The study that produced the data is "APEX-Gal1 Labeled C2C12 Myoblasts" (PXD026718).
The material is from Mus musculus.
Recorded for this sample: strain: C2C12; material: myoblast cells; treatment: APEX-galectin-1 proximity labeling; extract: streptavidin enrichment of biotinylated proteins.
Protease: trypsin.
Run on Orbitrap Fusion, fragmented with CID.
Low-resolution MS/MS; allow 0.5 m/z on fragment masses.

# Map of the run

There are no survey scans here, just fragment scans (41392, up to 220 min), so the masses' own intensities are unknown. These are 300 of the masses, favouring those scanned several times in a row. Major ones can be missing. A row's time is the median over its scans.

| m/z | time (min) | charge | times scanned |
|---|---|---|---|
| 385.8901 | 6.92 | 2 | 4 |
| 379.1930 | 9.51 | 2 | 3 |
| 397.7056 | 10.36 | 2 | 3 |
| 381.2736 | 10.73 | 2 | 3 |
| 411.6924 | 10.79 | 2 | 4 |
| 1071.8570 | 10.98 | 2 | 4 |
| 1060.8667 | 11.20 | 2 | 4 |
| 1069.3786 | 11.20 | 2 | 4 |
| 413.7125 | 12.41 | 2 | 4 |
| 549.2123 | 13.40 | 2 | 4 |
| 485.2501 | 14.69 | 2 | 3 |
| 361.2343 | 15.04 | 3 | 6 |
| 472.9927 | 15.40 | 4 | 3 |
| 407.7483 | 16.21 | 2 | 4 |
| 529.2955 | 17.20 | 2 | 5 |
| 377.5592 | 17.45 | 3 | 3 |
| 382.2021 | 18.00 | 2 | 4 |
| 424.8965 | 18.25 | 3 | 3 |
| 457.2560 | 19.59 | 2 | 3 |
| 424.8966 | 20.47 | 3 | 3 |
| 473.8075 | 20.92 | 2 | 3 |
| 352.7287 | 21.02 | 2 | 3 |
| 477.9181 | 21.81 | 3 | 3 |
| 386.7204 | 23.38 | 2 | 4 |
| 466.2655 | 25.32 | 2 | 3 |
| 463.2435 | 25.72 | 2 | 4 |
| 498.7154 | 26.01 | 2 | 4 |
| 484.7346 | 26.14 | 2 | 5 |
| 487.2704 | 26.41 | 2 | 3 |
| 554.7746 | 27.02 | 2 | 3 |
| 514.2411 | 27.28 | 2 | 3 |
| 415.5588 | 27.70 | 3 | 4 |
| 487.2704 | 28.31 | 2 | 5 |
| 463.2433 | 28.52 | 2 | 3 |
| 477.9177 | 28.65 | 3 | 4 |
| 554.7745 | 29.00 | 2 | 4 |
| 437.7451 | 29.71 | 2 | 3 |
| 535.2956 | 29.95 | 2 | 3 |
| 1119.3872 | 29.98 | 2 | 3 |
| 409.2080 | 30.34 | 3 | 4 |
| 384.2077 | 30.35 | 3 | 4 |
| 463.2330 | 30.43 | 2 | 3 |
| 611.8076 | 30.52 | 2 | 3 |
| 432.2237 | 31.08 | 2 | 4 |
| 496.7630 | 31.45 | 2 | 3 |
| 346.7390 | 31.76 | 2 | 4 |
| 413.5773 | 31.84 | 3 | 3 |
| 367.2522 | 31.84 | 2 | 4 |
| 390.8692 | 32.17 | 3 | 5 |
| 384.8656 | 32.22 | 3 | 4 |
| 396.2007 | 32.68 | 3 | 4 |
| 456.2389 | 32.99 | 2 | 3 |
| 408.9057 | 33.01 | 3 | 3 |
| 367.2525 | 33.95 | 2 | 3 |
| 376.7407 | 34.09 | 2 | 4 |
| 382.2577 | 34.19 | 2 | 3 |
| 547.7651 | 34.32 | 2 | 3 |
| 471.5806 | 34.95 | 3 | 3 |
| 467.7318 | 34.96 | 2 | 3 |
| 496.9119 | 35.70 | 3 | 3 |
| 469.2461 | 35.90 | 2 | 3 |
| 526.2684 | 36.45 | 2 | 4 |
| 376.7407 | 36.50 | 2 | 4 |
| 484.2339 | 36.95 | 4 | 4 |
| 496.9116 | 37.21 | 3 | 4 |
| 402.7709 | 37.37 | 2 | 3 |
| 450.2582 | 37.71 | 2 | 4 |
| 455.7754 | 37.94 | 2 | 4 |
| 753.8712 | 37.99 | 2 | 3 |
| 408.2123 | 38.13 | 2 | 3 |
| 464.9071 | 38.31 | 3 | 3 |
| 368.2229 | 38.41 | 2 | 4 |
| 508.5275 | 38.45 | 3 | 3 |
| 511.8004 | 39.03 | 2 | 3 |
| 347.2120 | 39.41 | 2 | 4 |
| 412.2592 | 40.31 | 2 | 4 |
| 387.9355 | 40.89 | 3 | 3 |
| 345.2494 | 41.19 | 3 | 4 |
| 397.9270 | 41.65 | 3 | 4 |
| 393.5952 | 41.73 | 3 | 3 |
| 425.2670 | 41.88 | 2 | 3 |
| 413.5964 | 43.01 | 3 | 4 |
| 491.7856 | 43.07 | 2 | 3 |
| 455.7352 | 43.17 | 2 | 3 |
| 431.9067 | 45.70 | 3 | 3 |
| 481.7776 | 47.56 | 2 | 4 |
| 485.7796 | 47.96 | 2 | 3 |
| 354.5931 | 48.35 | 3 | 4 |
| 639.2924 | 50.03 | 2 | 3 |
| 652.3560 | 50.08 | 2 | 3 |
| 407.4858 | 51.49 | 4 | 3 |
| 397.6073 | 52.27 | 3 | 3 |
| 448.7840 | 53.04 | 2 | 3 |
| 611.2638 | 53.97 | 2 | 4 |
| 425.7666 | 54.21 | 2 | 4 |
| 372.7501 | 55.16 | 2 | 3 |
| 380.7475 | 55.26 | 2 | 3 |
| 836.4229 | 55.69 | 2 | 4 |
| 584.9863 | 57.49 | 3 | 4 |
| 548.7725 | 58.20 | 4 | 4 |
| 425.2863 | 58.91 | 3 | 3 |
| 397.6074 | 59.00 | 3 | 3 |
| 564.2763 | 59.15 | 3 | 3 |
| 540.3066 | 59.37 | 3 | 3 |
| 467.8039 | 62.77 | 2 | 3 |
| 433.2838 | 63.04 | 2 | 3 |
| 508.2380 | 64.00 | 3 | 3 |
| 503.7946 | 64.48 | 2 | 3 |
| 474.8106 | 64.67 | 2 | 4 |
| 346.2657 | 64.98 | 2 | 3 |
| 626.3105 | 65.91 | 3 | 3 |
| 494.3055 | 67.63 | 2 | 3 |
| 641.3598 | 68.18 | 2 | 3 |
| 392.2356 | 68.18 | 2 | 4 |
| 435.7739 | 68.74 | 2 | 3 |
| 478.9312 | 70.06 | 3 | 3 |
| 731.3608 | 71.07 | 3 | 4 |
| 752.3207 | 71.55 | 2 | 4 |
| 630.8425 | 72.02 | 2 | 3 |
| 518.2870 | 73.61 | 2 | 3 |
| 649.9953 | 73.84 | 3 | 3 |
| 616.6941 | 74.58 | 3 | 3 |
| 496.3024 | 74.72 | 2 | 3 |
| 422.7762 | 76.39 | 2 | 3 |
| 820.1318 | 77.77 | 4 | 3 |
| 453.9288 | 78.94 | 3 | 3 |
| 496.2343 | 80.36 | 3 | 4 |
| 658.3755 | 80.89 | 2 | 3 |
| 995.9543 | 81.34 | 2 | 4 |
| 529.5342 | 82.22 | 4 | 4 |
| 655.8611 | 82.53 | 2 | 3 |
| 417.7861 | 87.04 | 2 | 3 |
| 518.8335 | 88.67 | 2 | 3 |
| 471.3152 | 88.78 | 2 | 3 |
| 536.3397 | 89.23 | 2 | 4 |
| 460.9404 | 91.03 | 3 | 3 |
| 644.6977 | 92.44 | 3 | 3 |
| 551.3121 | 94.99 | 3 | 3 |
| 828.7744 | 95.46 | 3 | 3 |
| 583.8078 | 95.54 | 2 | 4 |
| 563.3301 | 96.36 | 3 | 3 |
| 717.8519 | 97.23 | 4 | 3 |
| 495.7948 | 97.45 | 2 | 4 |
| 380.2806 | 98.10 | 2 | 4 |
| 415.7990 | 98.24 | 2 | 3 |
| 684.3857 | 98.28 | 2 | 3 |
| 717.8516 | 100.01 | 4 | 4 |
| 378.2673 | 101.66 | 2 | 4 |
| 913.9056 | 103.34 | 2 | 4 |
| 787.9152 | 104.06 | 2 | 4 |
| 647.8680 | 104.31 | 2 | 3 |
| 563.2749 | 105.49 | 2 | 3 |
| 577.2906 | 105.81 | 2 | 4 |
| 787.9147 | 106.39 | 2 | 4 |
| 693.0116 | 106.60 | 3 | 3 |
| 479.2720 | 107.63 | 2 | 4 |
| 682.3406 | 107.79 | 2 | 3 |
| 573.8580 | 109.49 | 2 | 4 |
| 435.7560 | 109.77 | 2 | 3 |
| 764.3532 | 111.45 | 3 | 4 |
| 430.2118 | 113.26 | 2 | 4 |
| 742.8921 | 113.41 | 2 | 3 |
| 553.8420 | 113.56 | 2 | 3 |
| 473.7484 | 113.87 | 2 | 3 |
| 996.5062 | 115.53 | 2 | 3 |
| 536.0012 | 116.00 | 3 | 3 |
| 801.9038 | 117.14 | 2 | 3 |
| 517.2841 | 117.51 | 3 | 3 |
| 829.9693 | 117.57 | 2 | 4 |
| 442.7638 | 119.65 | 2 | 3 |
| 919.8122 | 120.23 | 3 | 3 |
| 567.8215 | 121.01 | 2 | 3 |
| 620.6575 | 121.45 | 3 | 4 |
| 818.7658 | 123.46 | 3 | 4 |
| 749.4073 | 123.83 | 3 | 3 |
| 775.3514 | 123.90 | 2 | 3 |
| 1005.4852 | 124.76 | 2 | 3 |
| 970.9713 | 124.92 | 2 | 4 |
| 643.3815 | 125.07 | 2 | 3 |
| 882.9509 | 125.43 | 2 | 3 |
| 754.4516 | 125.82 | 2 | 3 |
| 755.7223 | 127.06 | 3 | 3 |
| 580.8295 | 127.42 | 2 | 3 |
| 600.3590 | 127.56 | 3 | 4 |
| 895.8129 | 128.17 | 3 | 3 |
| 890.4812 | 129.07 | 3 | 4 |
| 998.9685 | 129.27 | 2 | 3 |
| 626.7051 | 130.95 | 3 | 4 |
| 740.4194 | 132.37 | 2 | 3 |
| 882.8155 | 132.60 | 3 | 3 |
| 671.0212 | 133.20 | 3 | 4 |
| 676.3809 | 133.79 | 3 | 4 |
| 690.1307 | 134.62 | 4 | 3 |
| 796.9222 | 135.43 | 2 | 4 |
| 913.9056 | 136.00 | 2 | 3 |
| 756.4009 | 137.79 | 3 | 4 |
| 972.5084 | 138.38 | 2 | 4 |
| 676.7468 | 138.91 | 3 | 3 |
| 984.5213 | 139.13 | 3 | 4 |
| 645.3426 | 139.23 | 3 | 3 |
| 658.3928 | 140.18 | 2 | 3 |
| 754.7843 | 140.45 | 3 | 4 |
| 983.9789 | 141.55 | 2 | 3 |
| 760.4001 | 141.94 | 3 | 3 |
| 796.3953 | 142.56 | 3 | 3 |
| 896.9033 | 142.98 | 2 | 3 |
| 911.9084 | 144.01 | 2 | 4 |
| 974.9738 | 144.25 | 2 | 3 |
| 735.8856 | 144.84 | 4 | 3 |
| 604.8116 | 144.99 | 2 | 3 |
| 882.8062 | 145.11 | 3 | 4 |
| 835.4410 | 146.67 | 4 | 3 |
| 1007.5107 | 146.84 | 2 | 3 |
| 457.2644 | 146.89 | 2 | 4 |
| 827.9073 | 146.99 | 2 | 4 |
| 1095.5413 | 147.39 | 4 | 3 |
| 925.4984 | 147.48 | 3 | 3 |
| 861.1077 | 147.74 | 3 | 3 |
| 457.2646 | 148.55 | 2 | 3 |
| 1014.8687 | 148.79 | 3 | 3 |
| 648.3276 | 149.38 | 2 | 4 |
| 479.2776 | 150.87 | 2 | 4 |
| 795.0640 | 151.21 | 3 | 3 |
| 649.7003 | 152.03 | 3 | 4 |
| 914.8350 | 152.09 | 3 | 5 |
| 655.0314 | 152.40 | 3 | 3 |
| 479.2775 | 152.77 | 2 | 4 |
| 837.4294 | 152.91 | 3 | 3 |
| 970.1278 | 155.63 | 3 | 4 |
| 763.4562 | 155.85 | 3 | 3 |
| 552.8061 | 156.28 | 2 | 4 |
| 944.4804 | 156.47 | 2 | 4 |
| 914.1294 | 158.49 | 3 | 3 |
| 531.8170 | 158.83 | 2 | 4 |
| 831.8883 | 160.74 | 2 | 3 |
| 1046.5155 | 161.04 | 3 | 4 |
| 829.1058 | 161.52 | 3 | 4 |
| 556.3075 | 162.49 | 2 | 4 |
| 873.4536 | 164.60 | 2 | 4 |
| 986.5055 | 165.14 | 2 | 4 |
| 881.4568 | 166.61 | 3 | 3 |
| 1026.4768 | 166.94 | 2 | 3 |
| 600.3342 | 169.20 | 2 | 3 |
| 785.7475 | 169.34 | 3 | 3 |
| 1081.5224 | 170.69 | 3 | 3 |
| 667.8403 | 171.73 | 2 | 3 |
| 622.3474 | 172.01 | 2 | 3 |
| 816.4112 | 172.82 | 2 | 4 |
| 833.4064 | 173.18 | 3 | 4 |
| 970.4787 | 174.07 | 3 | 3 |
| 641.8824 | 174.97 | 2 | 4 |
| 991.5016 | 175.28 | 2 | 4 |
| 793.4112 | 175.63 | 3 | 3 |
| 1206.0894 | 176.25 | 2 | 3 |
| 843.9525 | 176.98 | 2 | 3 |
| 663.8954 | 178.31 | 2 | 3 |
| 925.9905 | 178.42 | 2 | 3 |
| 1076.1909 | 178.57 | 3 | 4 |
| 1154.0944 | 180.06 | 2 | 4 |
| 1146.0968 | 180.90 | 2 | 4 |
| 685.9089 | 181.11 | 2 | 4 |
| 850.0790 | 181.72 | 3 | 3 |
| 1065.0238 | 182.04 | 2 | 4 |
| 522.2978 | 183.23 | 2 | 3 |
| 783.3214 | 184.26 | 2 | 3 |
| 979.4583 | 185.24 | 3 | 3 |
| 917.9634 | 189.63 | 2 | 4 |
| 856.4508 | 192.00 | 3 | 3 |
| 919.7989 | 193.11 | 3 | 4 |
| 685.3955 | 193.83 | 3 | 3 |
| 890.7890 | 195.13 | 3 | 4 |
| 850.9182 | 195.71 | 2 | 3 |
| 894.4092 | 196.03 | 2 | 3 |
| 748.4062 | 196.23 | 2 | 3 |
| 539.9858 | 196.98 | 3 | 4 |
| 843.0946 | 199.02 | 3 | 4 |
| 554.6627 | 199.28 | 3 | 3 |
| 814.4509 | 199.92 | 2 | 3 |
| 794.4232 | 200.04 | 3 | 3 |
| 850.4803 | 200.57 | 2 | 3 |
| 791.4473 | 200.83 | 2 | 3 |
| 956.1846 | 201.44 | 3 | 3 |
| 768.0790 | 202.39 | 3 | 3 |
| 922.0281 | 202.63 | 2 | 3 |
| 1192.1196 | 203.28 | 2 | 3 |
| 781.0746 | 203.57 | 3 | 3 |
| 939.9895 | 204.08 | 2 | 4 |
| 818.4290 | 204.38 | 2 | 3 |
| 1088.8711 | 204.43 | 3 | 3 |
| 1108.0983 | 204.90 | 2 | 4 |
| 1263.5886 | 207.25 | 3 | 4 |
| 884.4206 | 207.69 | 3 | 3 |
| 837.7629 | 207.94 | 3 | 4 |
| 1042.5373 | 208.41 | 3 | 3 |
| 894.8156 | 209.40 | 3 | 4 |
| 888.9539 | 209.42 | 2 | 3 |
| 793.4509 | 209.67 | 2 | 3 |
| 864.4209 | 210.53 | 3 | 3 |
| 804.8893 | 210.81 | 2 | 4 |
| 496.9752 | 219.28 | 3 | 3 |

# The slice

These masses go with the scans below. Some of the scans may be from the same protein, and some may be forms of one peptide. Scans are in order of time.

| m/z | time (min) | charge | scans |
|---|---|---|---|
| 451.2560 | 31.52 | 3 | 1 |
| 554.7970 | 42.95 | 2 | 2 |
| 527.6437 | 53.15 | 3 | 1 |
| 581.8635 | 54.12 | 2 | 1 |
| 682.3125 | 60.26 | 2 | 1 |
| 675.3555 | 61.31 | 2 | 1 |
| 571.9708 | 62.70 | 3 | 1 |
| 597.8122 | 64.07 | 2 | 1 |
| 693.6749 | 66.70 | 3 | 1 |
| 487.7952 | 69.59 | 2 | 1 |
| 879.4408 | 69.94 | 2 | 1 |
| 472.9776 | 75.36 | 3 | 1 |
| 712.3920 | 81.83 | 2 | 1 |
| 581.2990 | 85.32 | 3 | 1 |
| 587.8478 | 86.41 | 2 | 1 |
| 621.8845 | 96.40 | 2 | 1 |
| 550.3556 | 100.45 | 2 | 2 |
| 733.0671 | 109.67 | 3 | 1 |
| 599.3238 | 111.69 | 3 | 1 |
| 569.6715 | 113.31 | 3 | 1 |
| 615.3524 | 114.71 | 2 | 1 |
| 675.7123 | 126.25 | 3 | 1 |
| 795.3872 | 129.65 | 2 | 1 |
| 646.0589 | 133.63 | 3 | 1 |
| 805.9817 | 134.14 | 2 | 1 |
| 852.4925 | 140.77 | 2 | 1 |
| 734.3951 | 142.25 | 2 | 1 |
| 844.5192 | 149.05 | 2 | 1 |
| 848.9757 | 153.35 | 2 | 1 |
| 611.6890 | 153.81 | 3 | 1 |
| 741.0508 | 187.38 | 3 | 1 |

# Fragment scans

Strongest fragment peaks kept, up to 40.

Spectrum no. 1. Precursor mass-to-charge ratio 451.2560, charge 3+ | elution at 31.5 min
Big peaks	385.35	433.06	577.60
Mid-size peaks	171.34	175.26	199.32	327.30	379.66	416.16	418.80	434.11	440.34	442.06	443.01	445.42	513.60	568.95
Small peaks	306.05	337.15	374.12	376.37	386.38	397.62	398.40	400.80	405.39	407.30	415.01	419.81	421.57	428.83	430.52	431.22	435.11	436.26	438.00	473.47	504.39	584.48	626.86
Fragment matches:
171.34	a2
199.32	b2
327.30	b3
440.34	b8^2
445.42	precursor-H2O^3
513.60	y7^2
577.60	y8^2
626.86	y9^2
Candidate sequences:
1. VVQEQGTHPK[+229.1629] (confidence 99%)
Source protein: Myosin-9 (Myh9, Q8VDD5)

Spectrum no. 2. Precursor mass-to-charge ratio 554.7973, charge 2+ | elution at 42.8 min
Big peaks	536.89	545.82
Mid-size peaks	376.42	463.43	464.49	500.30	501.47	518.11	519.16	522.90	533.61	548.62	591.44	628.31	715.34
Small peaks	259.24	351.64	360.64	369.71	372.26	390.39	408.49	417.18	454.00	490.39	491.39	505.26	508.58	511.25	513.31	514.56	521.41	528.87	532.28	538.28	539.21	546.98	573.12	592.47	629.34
Fragment matches:
259.24	b2-H2O
372.26	b3-H2O
376.42	y1
390.39	b3
463.43	y2
500.30	b4-H2O
501.47	b4-NH3
545.82	precursor-H2O^2
591.44	y3
592.47	y3 isotope
628.31	b5-H2O
715.34	b6-H2O
Candidate sequences:
1. EM[+15.9949]LQQSK[+229.1629] (confidence 99%)
Source protein: Heat shock protein HSP 90-beta (Hsp90ab1, P11499) (or a close relative)

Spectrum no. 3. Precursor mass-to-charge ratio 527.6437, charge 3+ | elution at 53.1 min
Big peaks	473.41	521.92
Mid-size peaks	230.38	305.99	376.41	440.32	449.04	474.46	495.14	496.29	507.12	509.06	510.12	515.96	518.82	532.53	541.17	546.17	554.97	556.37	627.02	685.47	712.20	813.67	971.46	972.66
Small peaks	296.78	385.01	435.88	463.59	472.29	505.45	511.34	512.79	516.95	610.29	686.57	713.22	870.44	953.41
Against scan 1, this peptide measures about 229.16 Da heavier. The peaks in common include that scan's y9^2. Moved by the same mass, divided by the ion's charge: that scan's b3 to 556.37, b8^2 to 554.97.
Fragment matches:
305.99	y3^2
376.41	y1
385.01	y5^2
435.88	b6^2
449.04	y6^2
473.41	y2
474.46	y2 isotope
521.92	precursor-H2O^3
554.97	b8^2
556.37	b3
610.29	y3
627.02	y9^2
685.47	b4
686.57	b4 isotope
813.67	b5
870.44	b6
971.46	b7
972.66	b7 isotope
Candidate sequences:
1. [+229.1629]-VVQEQGTHPK[+229.1629] (confidence 99%)
Source protein: Myosin-9 (Myh9, Q8VDD5)

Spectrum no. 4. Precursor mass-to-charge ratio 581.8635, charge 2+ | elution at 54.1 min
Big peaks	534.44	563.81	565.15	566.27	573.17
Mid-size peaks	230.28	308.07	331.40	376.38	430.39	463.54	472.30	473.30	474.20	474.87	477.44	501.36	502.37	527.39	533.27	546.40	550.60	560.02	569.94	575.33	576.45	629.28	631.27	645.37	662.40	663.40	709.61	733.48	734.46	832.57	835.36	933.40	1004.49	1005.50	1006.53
Fragment matches:
331.40	b1
376.38	y1
430.39	b2
473.30	a3
477.44	y2
501.36	b3
534.44	y3
573.17	precursor-H2O^2
645.37	y4-NH3
662.40	y4
733.48	y5
734.46	y5 isotope
832.57	y6
Candidate sequences:
1. [+229.1629]-TVAQGTK[+229.1629] (confidence 99%)
Source protein: Frizzled-1 (Fzd1, O70421) (or a close relative)

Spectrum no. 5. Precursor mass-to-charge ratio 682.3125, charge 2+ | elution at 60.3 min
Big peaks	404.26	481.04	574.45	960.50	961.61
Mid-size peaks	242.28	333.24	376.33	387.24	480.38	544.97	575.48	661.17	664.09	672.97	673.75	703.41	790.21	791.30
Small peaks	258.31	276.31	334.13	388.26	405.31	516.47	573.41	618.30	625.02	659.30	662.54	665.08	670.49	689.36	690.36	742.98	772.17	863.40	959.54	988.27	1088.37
Fragment matches:
276.31	b2
333.24	b3
376.33	y1
404.26	b4
405.31	b4 isotope
481.04	y6^2
516.47	y7^2
544.97	y8^2
574.45	y3
575.48	y3 isotope
625.02	y9^2
661.17	b6
703.41	y4
772.17	b7-H2O
790.21	b7
791.30	b7 isotope
863.40	y5
960.50	y6
961.61	y6 isotope
988.27	b9
Candidate sequences:
1. DC[+57.0215]GAPC[+57.0215]EPTK[+229.1629] (confidence 99%)
Source protein: Frizzled-1 (Fzd1, O70421)

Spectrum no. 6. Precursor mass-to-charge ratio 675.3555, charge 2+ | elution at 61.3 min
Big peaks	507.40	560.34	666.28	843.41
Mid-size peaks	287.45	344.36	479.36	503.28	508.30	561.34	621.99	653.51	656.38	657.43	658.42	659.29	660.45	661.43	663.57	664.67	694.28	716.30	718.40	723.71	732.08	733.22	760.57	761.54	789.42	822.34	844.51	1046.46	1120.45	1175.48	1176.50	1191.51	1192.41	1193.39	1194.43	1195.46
Fragment matches:
287.45	b1
344.36	b2
479.36	a3
507.40	b3
508.30	b3 isotope
666.28	precursor-H2O^2
718.40	b6
761.54	a7
789.42	b7
843.41	y9
844.51	y9 isotope
1175.48	b11
1176.50	b11 isotope
Candidate sequences:
1. [+229.1629]-GGYPGGAGTVER (confidence 99%)
Source protein: Frizzled-1 (Fzd1, O70421)

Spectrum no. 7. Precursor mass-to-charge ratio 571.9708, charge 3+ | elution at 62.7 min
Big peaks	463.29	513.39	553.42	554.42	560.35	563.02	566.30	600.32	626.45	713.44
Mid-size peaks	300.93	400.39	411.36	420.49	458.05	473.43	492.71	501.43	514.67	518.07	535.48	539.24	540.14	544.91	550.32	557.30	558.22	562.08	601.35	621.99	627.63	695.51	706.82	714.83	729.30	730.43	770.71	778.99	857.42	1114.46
Fragment matches:
300.93	y4^2
400.39	b2
458.05	y7^2
463.29	y3
501.43	y8^2
513.39	b3
544.91	y9^2
566.30	precursor-H2O^3
600.32	y4
626.45	b4 or b10^2
695.51	b5-H2O
706.82	b11^2
713.44	b5
729.30	y5
730.43	y5 isotope
770.71	b12^2
857.42	y6
Candidate sequences:
1. [+229.1629]-AVLLSSGQEHC[+57.0215]QR (confidence 99%)
Source protein: Integrin alpha-11 (Itga11, P61622)

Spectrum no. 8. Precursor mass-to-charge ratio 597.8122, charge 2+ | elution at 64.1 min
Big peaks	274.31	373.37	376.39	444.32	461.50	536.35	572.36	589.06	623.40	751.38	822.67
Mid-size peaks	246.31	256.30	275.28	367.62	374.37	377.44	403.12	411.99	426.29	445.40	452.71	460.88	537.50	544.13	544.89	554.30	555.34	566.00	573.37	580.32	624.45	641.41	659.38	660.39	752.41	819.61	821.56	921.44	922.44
Fragment matches:
246.31	a2
256.30	b2-H2O
274.31	b2
373.37	b3
374.37	b3 isotope
376.39	y1
377.44	y1 isotope
411.99	y5^2
426.29	b4-H2O
444.32	b4
445.40	b4 isotope
461.50	y6^2
536.35	y2
537.50	y2 isotope
554.30	b5-H2O or y7^2
572.36	b5
573.37	b5 isotope
589.06	precursor-H2O^2
623.40	y3
624.45	y3 isotope
641.41	b6-H2O
659.38	b6
660.39	b6 isotope
751.38	y4
752.41	y4 isotope
819.61	b7
822.67	y5
921.44	y6
922.44	y6 isotope
Candidate sequences:
1. SWVAQSC[+57.0215]K[+229.1629] (confidence 99%)
Source protein: Frizzled-1 (Fzd1, O70421)

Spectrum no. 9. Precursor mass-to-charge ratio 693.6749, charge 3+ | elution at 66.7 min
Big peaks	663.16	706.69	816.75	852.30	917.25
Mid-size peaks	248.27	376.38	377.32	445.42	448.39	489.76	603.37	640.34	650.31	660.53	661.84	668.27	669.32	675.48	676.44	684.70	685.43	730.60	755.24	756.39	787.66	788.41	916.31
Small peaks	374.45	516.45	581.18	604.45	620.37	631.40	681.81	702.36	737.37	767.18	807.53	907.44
Fragment matches:
248.27	b2
376.38	y1
377.32	b3
448.39	b4
603.37	y3-NH3
604.45	y3-NH3 isotope
620.37	y3
640.34	a6
650.31	b6-H2O
663.16	y7^2
668.27	b6
669.32	b6 isotope
706.69	y8^2
730.60	b11^2
737.37	b7-H2O
755.24	b7
756.39	b7 isotope
788.41	y9^2
816.75	y10^2
852.30	y11^2 or b8
Candidate sequences:
1. SC[+57.0215]EAGYSPSYK[+229.1629]EDK[+229.1629] (confidence 99%)
Source protein: Cathepsin B (Ctsb, P10605)

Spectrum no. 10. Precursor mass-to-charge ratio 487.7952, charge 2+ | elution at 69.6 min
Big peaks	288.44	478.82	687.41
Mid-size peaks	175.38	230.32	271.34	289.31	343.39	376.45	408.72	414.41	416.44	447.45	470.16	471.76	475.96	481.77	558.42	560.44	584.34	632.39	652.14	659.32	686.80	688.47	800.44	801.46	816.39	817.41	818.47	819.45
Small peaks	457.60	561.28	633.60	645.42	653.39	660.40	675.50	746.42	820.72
Fragment matches:
175.38	y1
271.34	y2-NH3
288.44	y2
343.39	b1
414.41	b2
478.82	precursor-H2O^2
558.42	b4
632.39	y6
687.41	b5
688.47	b5 isotope
800.44	b6
801.46	b6 isotope
Candidate sequences:
1. [+229.1629]-LASGELR (confidence 90%)
Source protein: Immunoglobulin superfamily member 8 (Igsf8, Q8R366)

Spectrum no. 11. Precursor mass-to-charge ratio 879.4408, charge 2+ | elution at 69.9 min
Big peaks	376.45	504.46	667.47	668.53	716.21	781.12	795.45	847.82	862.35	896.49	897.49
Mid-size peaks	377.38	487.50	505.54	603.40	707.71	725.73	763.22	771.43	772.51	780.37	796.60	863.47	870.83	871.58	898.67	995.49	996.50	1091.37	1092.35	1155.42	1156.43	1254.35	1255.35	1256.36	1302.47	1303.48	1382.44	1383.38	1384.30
Fragment matches:
376.45	y1
377.38	y1 isotope
504.46	y2
505.54	y2 isotope
603.40	b5
667.47	y3
668.53	y3 isotope
716.21	y9^2
763.22	b6
771.43	y10-H2O^2
780.37	y10^2
795.45	y4
796.60	y4 isotope
862.35	b7
863.47	b7 isotope
896.49	y5
897.49	y5 isotope
995.49	y6
996.50	y6 isotope
1091.37	b9
1092.35	b9 isotope
1155.42	y7
1156.43	y7 isotope
1254.35	b10
1302.47	y8
1303.48	y8 isotope
1382.44	b11
1383.38	b11 isotope
Candidate sequences:
1. VVEQM[+15.9949]C[+57.0215]VTQYQK[+229.1629] (confidence 99%)
Source protein: Major prion protein (Prnp, P04925)

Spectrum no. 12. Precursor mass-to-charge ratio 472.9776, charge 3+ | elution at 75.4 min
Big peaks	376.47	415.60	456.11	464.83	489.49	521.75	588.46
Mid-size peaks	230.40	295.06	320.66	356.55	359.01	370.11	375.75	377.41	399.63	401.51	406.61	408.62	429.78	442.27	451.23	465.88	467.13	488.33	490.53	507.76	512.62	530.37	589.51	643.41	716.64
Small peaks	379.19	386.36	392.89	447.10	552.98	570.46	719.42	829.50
Fragment matches:
295.06	y3^2
376.47	y1
377.41	y1 isotope
406.61	b6-H2O^2
415.60	b6^2
456.11	b7-H2O^2
464.83	b7^2
489.49	y2
490.53	y2 isotope
512.62	b8-H2O^2
521.75	b8^2
570.46	y3-H2O
588.46	y3
589.51	y3 isotope
643.41	b4
829.50	b6
Candidate sequences:
1. LK[+229.1629]GDSVVLK[+229.1629] (confidence 90%)
Source protein: Immunoglobulin superfamily member 8 (Igsf8, Q8R366)

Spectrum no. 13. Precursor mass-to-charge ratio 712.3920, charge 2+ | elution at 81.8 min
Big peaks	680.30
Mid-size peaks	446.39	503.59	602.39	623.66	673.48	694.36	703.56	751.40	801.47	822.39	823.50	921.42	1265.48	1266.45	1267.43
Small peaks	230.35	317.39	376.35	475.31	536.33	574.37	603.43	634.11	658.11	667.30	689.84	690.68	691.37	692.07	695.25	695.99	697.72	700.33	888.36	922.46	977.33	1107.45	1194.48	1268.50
Relative to scan 8, this peptide measures about 229.16 Da heavier. Recurring here: that scan's y1, y2, y3, y4, y5 and y6. Moved by the same mass: that scan's b2 to 503.59, b3 to 602.39, b4 to 673.48, b5 to 801.47, b6 to 888.36.
Fragment matches:
317.39	b1
376.35	y1
475.31	a2
503.59	b2
536.33	y2
574.37	a3
602.39	b3
603.43	b3 isotope
623.66	y3
673.48	b4
703.56	precursor-H2O^2
751.40	y4
801.47	b5
822.39	y5
823.50	y5 isotope
888.36	b6
921.42	y6
922.46	y6 isotope
Candidate sequences:
1. [+229.1629]-SWVAQSC[+57.0215]K[+229.1629] (confidence 99%)
Source protein: Frizzled-1 (Fzd1, O70421)

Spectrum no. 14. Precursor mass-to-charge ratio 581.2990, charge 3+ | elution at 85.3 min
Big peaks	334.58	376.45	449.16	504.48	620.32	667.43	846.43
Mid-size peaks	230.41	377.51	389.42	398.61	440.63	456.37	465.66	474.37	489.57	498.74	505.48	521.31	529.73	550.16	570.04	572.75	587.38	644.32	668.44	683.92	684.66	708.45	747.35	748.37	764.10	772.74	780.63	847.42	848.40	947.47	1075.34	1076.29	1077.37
Compared with scan 11, the neutral mass is about 15.99 Da lighter. Recurring here: scan 11's y1, y2 and y3. Moved by the same mass, divided by the ion's charge: scan 11's b5 to 587.38, b6 to 747.35, b7 to 846.43, b9 to 1075.34, y10^2 to 772.74.
Fragment matches:
334.58	y3^2
376.45	y1
377.51	y1 isotope
398.61	y4^2
449.16	y5^2
456.37	b4
474.37	b8^2
489.57	y6-H2O^2
498.74	y6^2
504.48	y2
505.48	y2 isotope
587.38	b5
644.32	y8^2
667.43	y3
668.44	y3 isotope
683.92	b11^2
747.35	b6
748.37	b6 isotope
772.74	y10^2
846.43	b7
847.42	b7 isotope
947.47	b8
1075.34	b9
Candidate sequences:
1. VVEQMC[+57.0215]VTQYQK[+229.1629] (confidence 99%)
Source protein: Major prion protein (Prnp, P04925)

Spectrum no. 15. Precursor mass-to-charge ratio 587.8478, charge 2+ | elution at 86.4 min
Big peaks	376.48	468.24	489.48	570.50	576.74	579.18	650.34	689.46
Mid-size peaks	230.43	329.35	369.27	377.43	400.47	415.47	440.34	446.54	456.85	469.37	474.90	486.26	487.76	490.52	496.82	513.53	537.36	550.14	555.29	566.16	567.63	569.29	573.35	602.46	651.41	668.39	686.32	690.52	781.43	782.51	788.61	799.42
Fragment matches:
376.48	y1
377.43	y1 isotope
468.24	b4-H2O
469.37	b4-H2O isotope
486.26	b4
489.48	y2
490.52	y2 isotope
555.29	b5-H2O
573.35	b5
579.18	precursor-H2O^2
602.46	y3
668.39	b6-H2O
686.32	b6
689.46	y4
690.52	y4 isotope
781.43	b7-H2O
782.51	b7-H2O isotope
788.61	y5
799.42	b7
Candidate sequences:
1. EQEVSILK[+229.1629] (confidence 99%)
Source protein: Myosin-9 (Myh9, Q8VDD5)

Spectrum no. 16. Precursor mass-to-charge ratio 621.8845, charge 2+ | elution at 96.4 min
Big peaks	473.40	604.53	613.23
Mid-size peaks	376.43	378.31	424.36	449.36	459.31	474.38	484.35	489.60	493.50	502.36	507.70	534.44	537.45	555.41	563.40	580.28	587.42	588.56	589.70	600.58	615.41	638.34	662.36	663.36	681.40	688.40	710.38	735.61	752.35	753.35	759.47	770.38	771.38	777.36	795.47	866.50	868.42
Fragment matches:
376.43	y1
473.40	y2
474.38	y2 isotope
484.35	b5
555.41	b6
587.42	y3
588.56	y3 isotope
613.23	precursor-H2O^2
638.34	b7-H2O
688.40	y4
759.47	y5
770.38	b8
771.38	b8 isotope
Candidate sequences:
1. LGLSLATNPK[+229.1629] (confidence 99%)
Source protein: Integrin alpha-11 (Itga11, P61622)

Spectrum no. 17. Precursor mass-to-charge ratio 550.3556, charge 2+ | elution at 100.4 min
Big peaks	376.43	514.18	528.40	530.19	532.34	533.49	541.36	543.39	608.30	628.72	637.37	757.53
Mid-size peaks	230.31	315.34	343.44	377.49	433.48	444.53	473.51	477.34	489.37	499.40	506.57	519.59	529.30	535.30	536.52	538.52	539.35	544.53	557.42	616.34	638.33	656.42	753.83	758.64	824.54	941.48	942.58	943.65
Fragment matches:
315.34	a1
343.44	b1
444.53	b2
539.35	y5-H2O
541.36	precursor-H2O^2
543.39	b3
544.53	b3 isotope
557.42	y5
656.42	y6
757.53	y7
758.64	y7 isotope
824.54	b6
Candidate sequences:
1. [+229.1629]-ITVPIATR (confidence 99%)
Source protein: Integrin alpha-11 (Itga11, P61622)

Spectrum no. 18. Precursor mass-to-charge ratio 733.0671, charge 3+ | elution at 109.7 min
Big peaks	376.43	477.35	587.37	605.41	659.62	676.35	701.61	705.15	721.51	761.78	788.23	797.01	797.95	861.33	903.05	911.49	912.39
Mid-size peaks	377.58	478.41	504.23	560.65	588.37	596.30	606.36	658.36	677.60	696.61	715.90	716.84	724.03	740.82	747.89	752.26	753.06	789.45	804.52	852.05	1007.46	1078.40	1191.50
Fragment matches:
376.43	y1
377.58	y1 isotope
477.35	y2
478.41	y2 isotope
504.23	b9^2 or y7^2
560.65	y8^2
596.30	b11^2 or y9^2
605.41	y3
606.36	y3 isotope
658.36	y4-H2O
676.35	y4
705.15	b13^2
761.78	b14^2
797.01	b15^2
852.05	b16-H2O^2
861.33	b16^2
911.49	b17^2
1007.46	b9
1078.40	b10
1191.50	b11
Candidate sequences:
1. LTVHEGQELALGC[+57.0215]LAQTK[+229.1629] (confidence 99%)
Source protein: Immunoglobulin superfamily member 8 (Igsf8, Q8R366)

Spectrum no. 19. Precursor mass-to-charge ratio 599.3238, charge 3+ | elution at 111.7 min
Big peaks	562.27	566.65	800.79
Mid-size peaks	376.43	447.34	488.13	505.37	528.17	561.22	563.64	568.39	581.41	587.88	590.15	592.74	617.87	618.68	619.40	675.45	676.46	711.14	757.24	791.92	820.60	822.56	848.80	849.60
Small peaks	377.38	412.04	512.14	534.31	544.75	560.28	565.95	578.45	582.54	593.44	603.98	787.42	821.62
Fragment matches:
376.43	y1
377.38	y1 isotope
447.34	b4
488.13	b8^2
505.37	y2
560.28	b5
561.22	b9^2
562.27	y3 or y7^2
566.65	y12^3
617.87	b10^2
675.45	y4
676.46	y4 isotope
757.24	y10^2
800.79	y11^2
822.56	y5
Candidate sequences:
1. VPSYLNYHFLGEK[+229.1629] (confidence 99%)
Source protein: Frizzled-1 (Fzd1, O70421)

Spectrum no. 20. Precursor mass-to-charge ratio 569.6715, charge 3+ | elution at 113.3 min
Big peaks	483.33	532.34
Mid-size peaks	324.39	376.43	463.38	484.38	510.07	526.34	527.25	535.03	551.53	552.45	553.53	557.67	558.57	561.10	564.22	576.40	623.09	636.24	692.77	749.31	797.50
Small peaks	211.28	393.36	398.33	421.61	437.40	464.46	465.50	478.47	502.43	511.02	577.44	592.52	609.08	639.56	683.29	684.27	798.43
Fragment matches:
211.28	b2
324.39	b3
376.43	y1
437.40	b4
463.38	y2
464.46	y2 isotope
478.47	y6^2
502.43	b9^2
532.34	y12^3
535.03	y7^2
576.40	y3
577.44	y3 isotope
592.52	y8^2
623.09	b11^2
636.24	y9^2
639.56	b6
692.77	y10^2
749.31	y11^2
797.50	y12^2
Candidate sequences:
1. IPLLSDLNHQISK[+229.1629] (confidence 99%)
Source protein: Peroxiredoxin-4 (Prdx4, O08807)

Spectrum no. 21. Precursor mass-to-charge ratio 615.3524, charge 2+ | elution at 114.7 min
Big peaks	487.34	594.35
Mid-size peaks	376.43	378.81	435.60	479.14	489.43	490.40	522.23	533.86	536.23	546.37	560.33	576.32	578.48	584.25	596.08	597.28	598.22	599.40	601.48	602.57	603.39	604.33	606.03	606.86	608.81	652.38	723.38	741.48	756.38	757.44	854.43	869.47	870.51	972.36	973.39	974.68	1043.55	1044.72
Fragment matches:
376.43	y1
489.43	y2
560.33	b5-H2O
578.48	b5
652.38	y3
723.38	b6-H2O
741.48	b6
854.43	b7
Candidate sequences:
1. SYVDLYLK[+229.1629] (confidence 95%)
Source protein: DNA topoisomerase 2-alpha (Top2a, Q01320)

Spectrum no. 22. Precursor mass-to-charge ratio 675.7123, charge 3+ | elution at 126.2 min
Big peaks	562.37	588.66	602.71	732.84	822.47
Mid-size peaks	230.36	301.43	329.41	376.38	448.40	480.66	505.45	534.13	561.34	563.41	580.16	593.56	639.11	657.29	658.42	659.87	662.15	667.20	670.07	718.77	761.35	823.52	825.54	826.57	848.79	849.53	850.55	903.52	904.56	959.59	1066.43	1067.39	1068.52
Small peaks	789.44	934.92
Compared with scan 19, this peptide measures about 229.17 Da heavier. Recurring here: scan 19's y1, y2 and y5. Moved by the same mass, divided by the ion's charge: that scan's b5 to 789.44, b8^2 to 602.71, b10^2 to 732.84.
Fragment matches:
301.43	a1
376.38	y1
480.66	y6^2
505.45	y2
534.13	b7^2 or y11^3
562.37	y3
563.41	y3 isotope
593.56	b8-H2O^2
602.71	b8^2
657.29	y4-H2O
670.07	precursor-H2O^3
732.84	b10^2
761.35	b11^2 or a5
789.44	b5
822.47	y5
823.52	y5 isotope
825.54	b12^2
848.79	y12^2
903.52	b6
904.56	b6 isotope
959.59	y6
1066.43	b7
1067.39	b7 isotope
Candidate sequences:
1. [+229.1629]-VPSYLNYHFLGEK[+229.1629] (confidence 99%)
Source protein: Frizzled-1 (Fzd1, O70421)

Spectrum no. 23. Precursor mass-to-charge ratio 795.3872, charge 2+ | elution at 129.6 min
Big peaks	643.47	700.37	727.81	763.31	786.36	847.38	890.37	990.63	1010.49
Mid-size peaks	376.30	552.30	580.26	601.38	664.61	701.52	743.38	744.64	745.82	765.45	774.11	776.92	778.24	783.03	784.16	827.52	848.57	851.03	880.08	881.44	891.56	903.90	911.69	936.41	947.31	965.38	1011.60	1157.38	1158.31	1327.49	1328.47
Fragment matches:
552.30	a5
580.26	b5
643.47	y5
700.37	y6
701.52	y6 isotope
743.38	b6
745.82	y12^2
786.36	precursor-H2O^2
847.38	y7
848.57	y7 isotope
890.37	b7
891.56	b7 isotope
947.31	b8
1010.49	y8
1011.60	y8 isotope
1157.38	y9
1158.31	y9 isotope
1327.49	y11
1328.47	y11 isotope
Candidate sequences:
1. VYGLM[+15.9949]YFGPEELR (confidence 99%)
Source protein: Frizzled-1 (Fzd1, O70421)

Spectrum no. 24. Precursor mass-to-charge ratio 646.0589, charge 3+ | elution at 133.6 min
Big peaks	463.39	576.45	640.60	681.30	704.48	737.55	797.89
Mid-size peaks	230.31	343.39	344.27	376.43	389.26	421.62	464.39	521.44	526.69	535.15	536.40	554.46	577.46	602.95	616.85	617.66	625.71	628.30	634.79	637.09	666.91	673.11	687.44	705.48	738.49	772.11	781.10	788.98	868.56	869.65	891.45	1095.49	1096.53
Against scan 20, the neutral mass is about 229.16 Da heavier. The peaks in common include scan 20's y1, y2, y3, y7^2 and y12^2. Moved by the same mass, divided by the ion's charge: scan 20's b6 to 868.56, b9^2 to 616.85, b11^2 to 737.55.
Fragment matches:
343.39	b1
376.43	y1
463.39	y2
464.39	y2 isotope
535.15	y7^2
536.40	b3-NH3
576.45	y3
577.46	y3 isotope
616.85	b9^2
681.30	b10^2
687.44	y4-NH3
704.48	y4
705.48	y4 isotope
737.55	b11^2
772.11	b12-H2O^2
781.10	b12^2
797.89	y12^2
868.56	b6
869.65	b6 isotope
Candidate sequences:
1. [+229.1629]-IPLLSDLNHQISK[+229.1629] (confidence 99%)
Source protein: Peroxiredoxin-4 (Prdx4, O08807)

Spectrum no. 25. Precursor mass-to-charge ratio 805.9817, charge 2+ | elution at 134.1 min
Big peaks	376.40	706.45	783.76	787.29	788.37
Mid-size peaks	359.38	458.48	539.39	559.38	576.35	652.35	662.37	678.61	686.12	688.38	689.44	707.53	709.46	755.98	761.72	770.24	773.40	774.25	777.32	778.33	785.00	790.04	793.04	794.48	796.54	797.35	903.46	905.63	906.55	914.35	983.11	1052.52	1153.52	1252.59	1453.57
Fragment matches:
359.38	b1 or y1-NH3
376.40	y1
458.48	b2
539.39	y2
559.38	b3
652.35	y3
688.38	b4-H2O
689.44	b4-H2O isotope
706.45	b4
707.53	b4 isotope
709.46	y4
797.35	precursor-H2O^2
905.63	y6
906.55	y6 isotope
Candidate sequences:
1. [+229.1629]-EVTFVPGLYK[+229.1629] (confidence 99%)
Source protein: DNA topoisomerase 2-alpha (Top2a, Q01320) (or a close relative)

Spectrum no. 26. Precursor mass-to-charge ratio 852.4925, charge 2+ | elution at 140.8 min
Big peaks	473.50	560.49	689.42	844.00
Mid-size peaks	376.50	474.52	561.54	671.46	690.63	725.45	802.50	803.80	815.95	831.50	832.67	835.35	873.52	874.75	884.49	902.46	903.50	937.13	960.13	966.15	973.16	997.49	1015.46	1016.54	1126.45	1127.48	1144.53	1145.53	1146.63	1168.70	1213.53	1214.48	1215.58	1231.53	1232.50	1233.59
Fragment matches:
376.50	y1
473.50	y2
474.52	y2 isotope
560.49	y3
561.54	y3 isotope
671.46	y4-H2O
689.42	y4
802.50	y5
831.50	b7
873.52	y6
884.49	b8-H2O
902.46	b8
903.50	b8 isotope
997.49	b9-H2O
1015.46	b9
1016.54	b9 isotope
1127.48	b10-NH3
1144.53	b10
1213.53	b11-H2O
1231.53	b11
Candidate sequences:
1. ILTFDQLALESPK[+229.1629] (confidence 99%)
Source protein: Large ribosomal subunit protein eL18 (Rpl18, P35980)

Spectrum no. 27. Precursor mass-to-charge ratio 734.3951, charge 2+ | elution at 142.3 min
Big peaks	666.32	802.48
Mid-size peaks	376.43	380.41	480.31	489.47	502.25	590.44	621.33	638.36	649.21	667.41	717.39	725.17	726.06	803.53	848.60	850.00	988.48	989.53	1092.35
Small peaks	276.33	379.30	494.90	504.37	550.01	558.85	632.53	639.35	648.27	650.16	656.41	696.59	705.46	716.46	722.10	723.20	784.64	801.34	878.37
Fragment matches:
376.43	y1
480.31	b4
489.47	y2
494.90	y6^2
558.85	y7^2
590.44	y3
632.53	y8^2
638.36	a5
648.27	b5-H2O
649.21	b5-NH3
650.16	b5-NH3 isotope
666.32	b5
667.41	b5 isotope
705.46	y4
725.17	precursor-H2O^2
784.64	y5-H2O
802.48	y5
803.53	y5 isotope
878.37	b7
988.48	y6
989.53	y6 isotope
1092.35	b9
Candidate sequences:
1. FGFQWPDTLK[+229.1629] (confidence 99%)
Source protein: Frizzled-1 (Fzd1, O70421)

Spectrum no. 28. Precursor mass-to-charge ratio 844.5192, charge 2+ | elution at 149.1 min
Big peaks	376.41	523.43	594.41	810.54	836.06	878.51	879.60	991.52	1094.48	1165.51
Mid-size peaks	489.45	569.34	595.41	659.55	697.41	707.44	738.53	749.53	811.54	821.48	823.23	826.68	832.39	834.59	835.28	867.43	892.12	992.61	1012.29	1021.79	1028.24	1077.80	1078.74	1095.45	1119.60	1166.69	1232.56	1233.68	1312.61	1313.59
Fragment matches:
376.41	y1
523.43	y2
569.34	b6
594.41	y3
595.41	y3 isotope
697.41	b7
707.44	y4
738.53	y12^2
810.54	b8
811.54	b8 isotope
821.48	y5
867.43	b9
878.51	y6
879.60	y6 isotope
991.52	y7
992.61	y7 isotope
1094.48	b11
1095.45	b11 isotope
1119.60	y8
1165.51	b12
1166.69	b12 isotope
1232.56	y9
1233.68	y9 isotope
1312.61	b13
1313.59	b13 isotope
Candidate sequences:
1. VISGVLQLGNIAFK[+229.1629] (confidence 99%)
Source protein: Myosin-9 (Myh9, Q8VDD5)

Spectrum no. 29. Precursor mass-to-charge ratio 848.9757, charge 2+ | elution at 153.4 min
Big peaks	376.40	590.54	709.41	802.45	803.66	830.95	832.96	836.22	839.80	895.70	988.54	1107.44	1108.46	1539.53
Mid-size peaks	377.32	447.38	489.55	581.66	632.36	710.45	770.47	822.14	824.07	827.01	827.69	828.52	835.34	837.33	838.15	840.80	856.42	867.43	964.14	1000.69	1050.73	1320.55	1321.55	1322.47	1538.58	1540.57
Relative to scan 27, this peptide measures about 229.16 Da heavier. The peaks in common include scan 27's y1, y2, y3, y5, y6 and y8^2. Shifted by that mass: that scan's b4 to 709.41, b5 to 895.70, b7 to 1107.44, b9 to 1321.55.
Fragment matches:
376.40	y1
489.55	y2
581.66	b3
590.54	y3
632.36	y8^2
709.41	b4
710.45	b4 isotope
802.45	y5
839.80	precursor-H2O^2
895.70	b5
988.54	y6
1107.44	b7
1108.46	b7 isotope
1320.55	y9
1321.55	b9
1322.47	b9 isotope
Candidate sequences:
1. [+229.1629]-FGFQWPDTLK[+229.1629] (confidence 99%)
Source protein: Frizzled-1 (Fzd1, O70421)

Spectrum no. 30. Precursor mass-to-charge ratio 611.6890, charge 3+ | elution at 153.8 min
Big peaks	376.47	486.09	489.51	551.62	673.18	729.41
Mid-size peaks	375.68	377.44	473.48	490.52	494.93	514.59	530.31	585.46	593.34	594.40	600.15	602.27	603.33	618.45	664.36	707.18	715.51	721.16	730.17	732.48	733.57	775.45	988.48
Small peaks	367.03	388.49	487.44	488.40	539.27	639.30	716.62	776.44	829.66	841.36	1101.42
Fragment matches:
367.03	y4^2
376.47	y1
377.44	y1 isotope
486.09	b7-H2O^2 or a3
489.51	y2
490.52	y2 isotope
494.93	b7^2
551.62	b8^2
593.34	b4-H2O
594.40	b4-NH3
618.45	y3
673.18	b10^2
715.51	y4-NH3
716.62	y4-NH3 isotope
729.41	b11^2
732.48	y4
733.57	y4 isotope
841.36	b6
988.48	b7
Candidate sequences:
1. [+229.1629]-GINPETFLNEIK[+229.1629] (confidence 99%)
Source protein: Integrin alpha-11 (Itga11, P61622)

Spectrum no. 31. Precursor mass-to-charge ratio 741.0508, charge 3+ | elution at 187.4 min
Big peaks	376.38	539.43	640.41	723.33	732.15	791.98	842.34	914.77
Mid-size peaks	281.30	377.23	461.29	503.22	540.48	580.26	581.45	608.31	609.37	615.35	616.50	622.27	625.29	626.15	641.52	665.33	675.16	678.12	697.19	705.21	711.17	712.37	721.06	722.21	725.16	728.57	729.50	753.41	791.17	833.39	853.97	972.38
Fragment matches:
376.38	y1
377.23	y1 isotope
539.43	y2
540.48	y2 isotope
608.31	b7-NH3
625.29	b7
626.15	b7 isotope
640.41	y3
641.52	y3 isotope
675.16	y9^2
753.41	y4
842.34	b16^2
914.77	b17-H2O^2
972.38	b10
Candidate sequences:
1. NGPVEGAFTVFSDFLTYK[+229.1629] (confidence 90%)
Source protein: Cathepsin B (Ctsb, P10605)

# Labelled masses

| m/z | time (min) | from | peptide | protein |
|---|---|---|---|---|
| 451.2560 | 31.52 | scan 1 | VVQEQGTHPK[+229.1629] | Myh9 |
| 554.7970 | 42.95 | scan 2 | EM[+15.9949]LQQSK[+229.1629] | Hsp90ab1 (or a close relative) |
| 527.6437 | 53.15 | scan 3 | [+229.1629]-VVQEQGTHPK[+229.1629] | Myh9 |
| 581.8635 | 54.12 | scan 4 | [+229.1629]-TVAQGTK[+229.1629] | Fzd1 (or a close relative) |
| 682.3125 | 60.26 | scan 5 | DC[+57.0215]GAPC[+57.0215]EPTK[+229.1629] | Fzd1 |
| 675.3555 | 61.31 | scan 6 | [+229.1629]-GGYPGGAGTVER | Fzd1 |
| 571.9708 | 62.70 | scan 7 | [+229.1629]-AVLLSSGQEHC[+57.0215]QR | Itga11 |
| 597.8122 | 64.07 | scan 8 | SWVAQSC[+57.0215]K[+229.1629] | Fzd1 |
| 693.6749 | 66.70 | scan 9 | SC[+57.0215]EAGYSPSYK[+229.1629]EDK[+229.1629] | Ctsb |
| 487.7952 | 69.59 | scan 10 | [+229.1629]-LASGELR | Igsf8 |
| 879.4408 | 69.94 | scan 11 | VVEQM[+15.9949]C[+57.0215]VTQYQK[+229.1629] | Prnp |
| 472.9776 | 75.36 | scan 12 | LK[+229.1629]GDSVVLK[+229.1629] | Igsf8 |
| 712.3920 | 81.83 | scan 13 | [+229.1629]-SWVAQSC[+57.0215]K[+229.1629] | Fzd1 |
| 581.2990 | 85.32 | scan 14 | VVEQMC[+57.0215]VTQYQK[+229.1629] | Prnp |
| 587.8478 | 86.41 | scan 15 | EQEVSILK[+229.1629] | Myh9 |
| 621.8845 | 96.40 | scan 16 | LGLSLATNPK[+229.1629] | Itga11 |
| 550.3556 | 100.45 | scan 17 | [+229.1629]-ITVPIATR | Itga11 |
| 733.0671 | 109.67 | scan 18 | LTVHEGQELALGC[+57.0215]LAQTK[+229.1629] | Igsf8 |
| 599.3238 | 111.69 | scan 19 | VPSYLNYHFLGEK[+229.1629] | Fzd1 |
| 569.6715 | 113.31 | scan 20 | IPLLSDLNHQISK[+229.1629] | Prdx4 |
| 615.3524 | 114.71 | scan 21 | SYVDLYLK[+229.1629] | Top2a |
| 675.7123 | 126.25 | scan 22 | [+229.1629]-VPSYLNYHFLGEK[+229.1629] | Fzd1 |
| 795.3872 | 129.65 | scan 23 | VYGLM[+15.9949]YFGPEELR | Fzd1 |
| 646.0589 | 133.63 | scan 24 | [+229.1629]-IPLLSDLNHQISK[+229.1629] | Prdx4 |
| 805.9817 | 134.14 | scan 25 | [+229.1629]-EVTFVPGLYK[+229.1629] | Top2a (or a close relative) |
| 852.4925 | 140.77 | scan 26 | ILTFDQLALESPK[+229.1629] | Rpl18 |
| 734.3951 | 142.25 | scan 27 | FGFQWPDTLK[+229.1629] | Fzd1 |
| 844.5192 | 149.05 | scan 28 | VISGVLQLGNIAFK[+229.1629] | Myh9 |
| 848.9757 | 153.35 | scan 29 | [+229.1629]-FGFQWPDTLK[+229.1629] | Fzd1 |
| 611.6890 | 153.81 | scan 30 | [+229.1629]-GINPETFLNEIK[+229.1629] | Itga11 |
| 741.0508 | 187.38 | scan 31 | NGPVEGAFTVFSDFLTYK[+229.1629] | Ctsb |

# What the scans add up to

- Scans 1, 3, 15 and 28: 3 peptides of Myosin-9 (Myh9, Q8VDD5). These scans cover residues 342-355, 546-555 and 1166-1173 of its 1960 residues.
- Scans 4, 5, 6, 8, 13, 19, 22, 23, 27 and 29: 7 peptides of Frizzled-1 (Fzd1, O70421). These scans cover residues 200-209, 255-266, 277-312, 387-393 and 563-570 of its 642 residues. 1 of the peptides could also come from a close relative.
- Scans 7, 16, 17 and 30: 4 peptides of Integrin alpha-11 (Itga11, P61622). These scans cover residues 105-114, 307-318, 719-731 and 1007-1014 of its 1188 residues.
- Scans 9 and 31: 2 peptides of Cathepsin B (Ctsb, P10605). These scans cover residues 210-223 and 246-263 of its 339 residues.
- Scans 10, 12 and 18: 3 peptides of Immunoglobulin superfamily member 8 (Igsf8, Q8R366). These scans cover residues 103-111, 172-189 and 236-242 of its 611 residues.
- Scans 21 and 25: 2 peptides of DNA topoisomerase 2-alpha (Top2a, Q01320). These scans cover residues 73-82 and 268-275 of its 1528 residues. 1 of the peptides could also come from a close relative.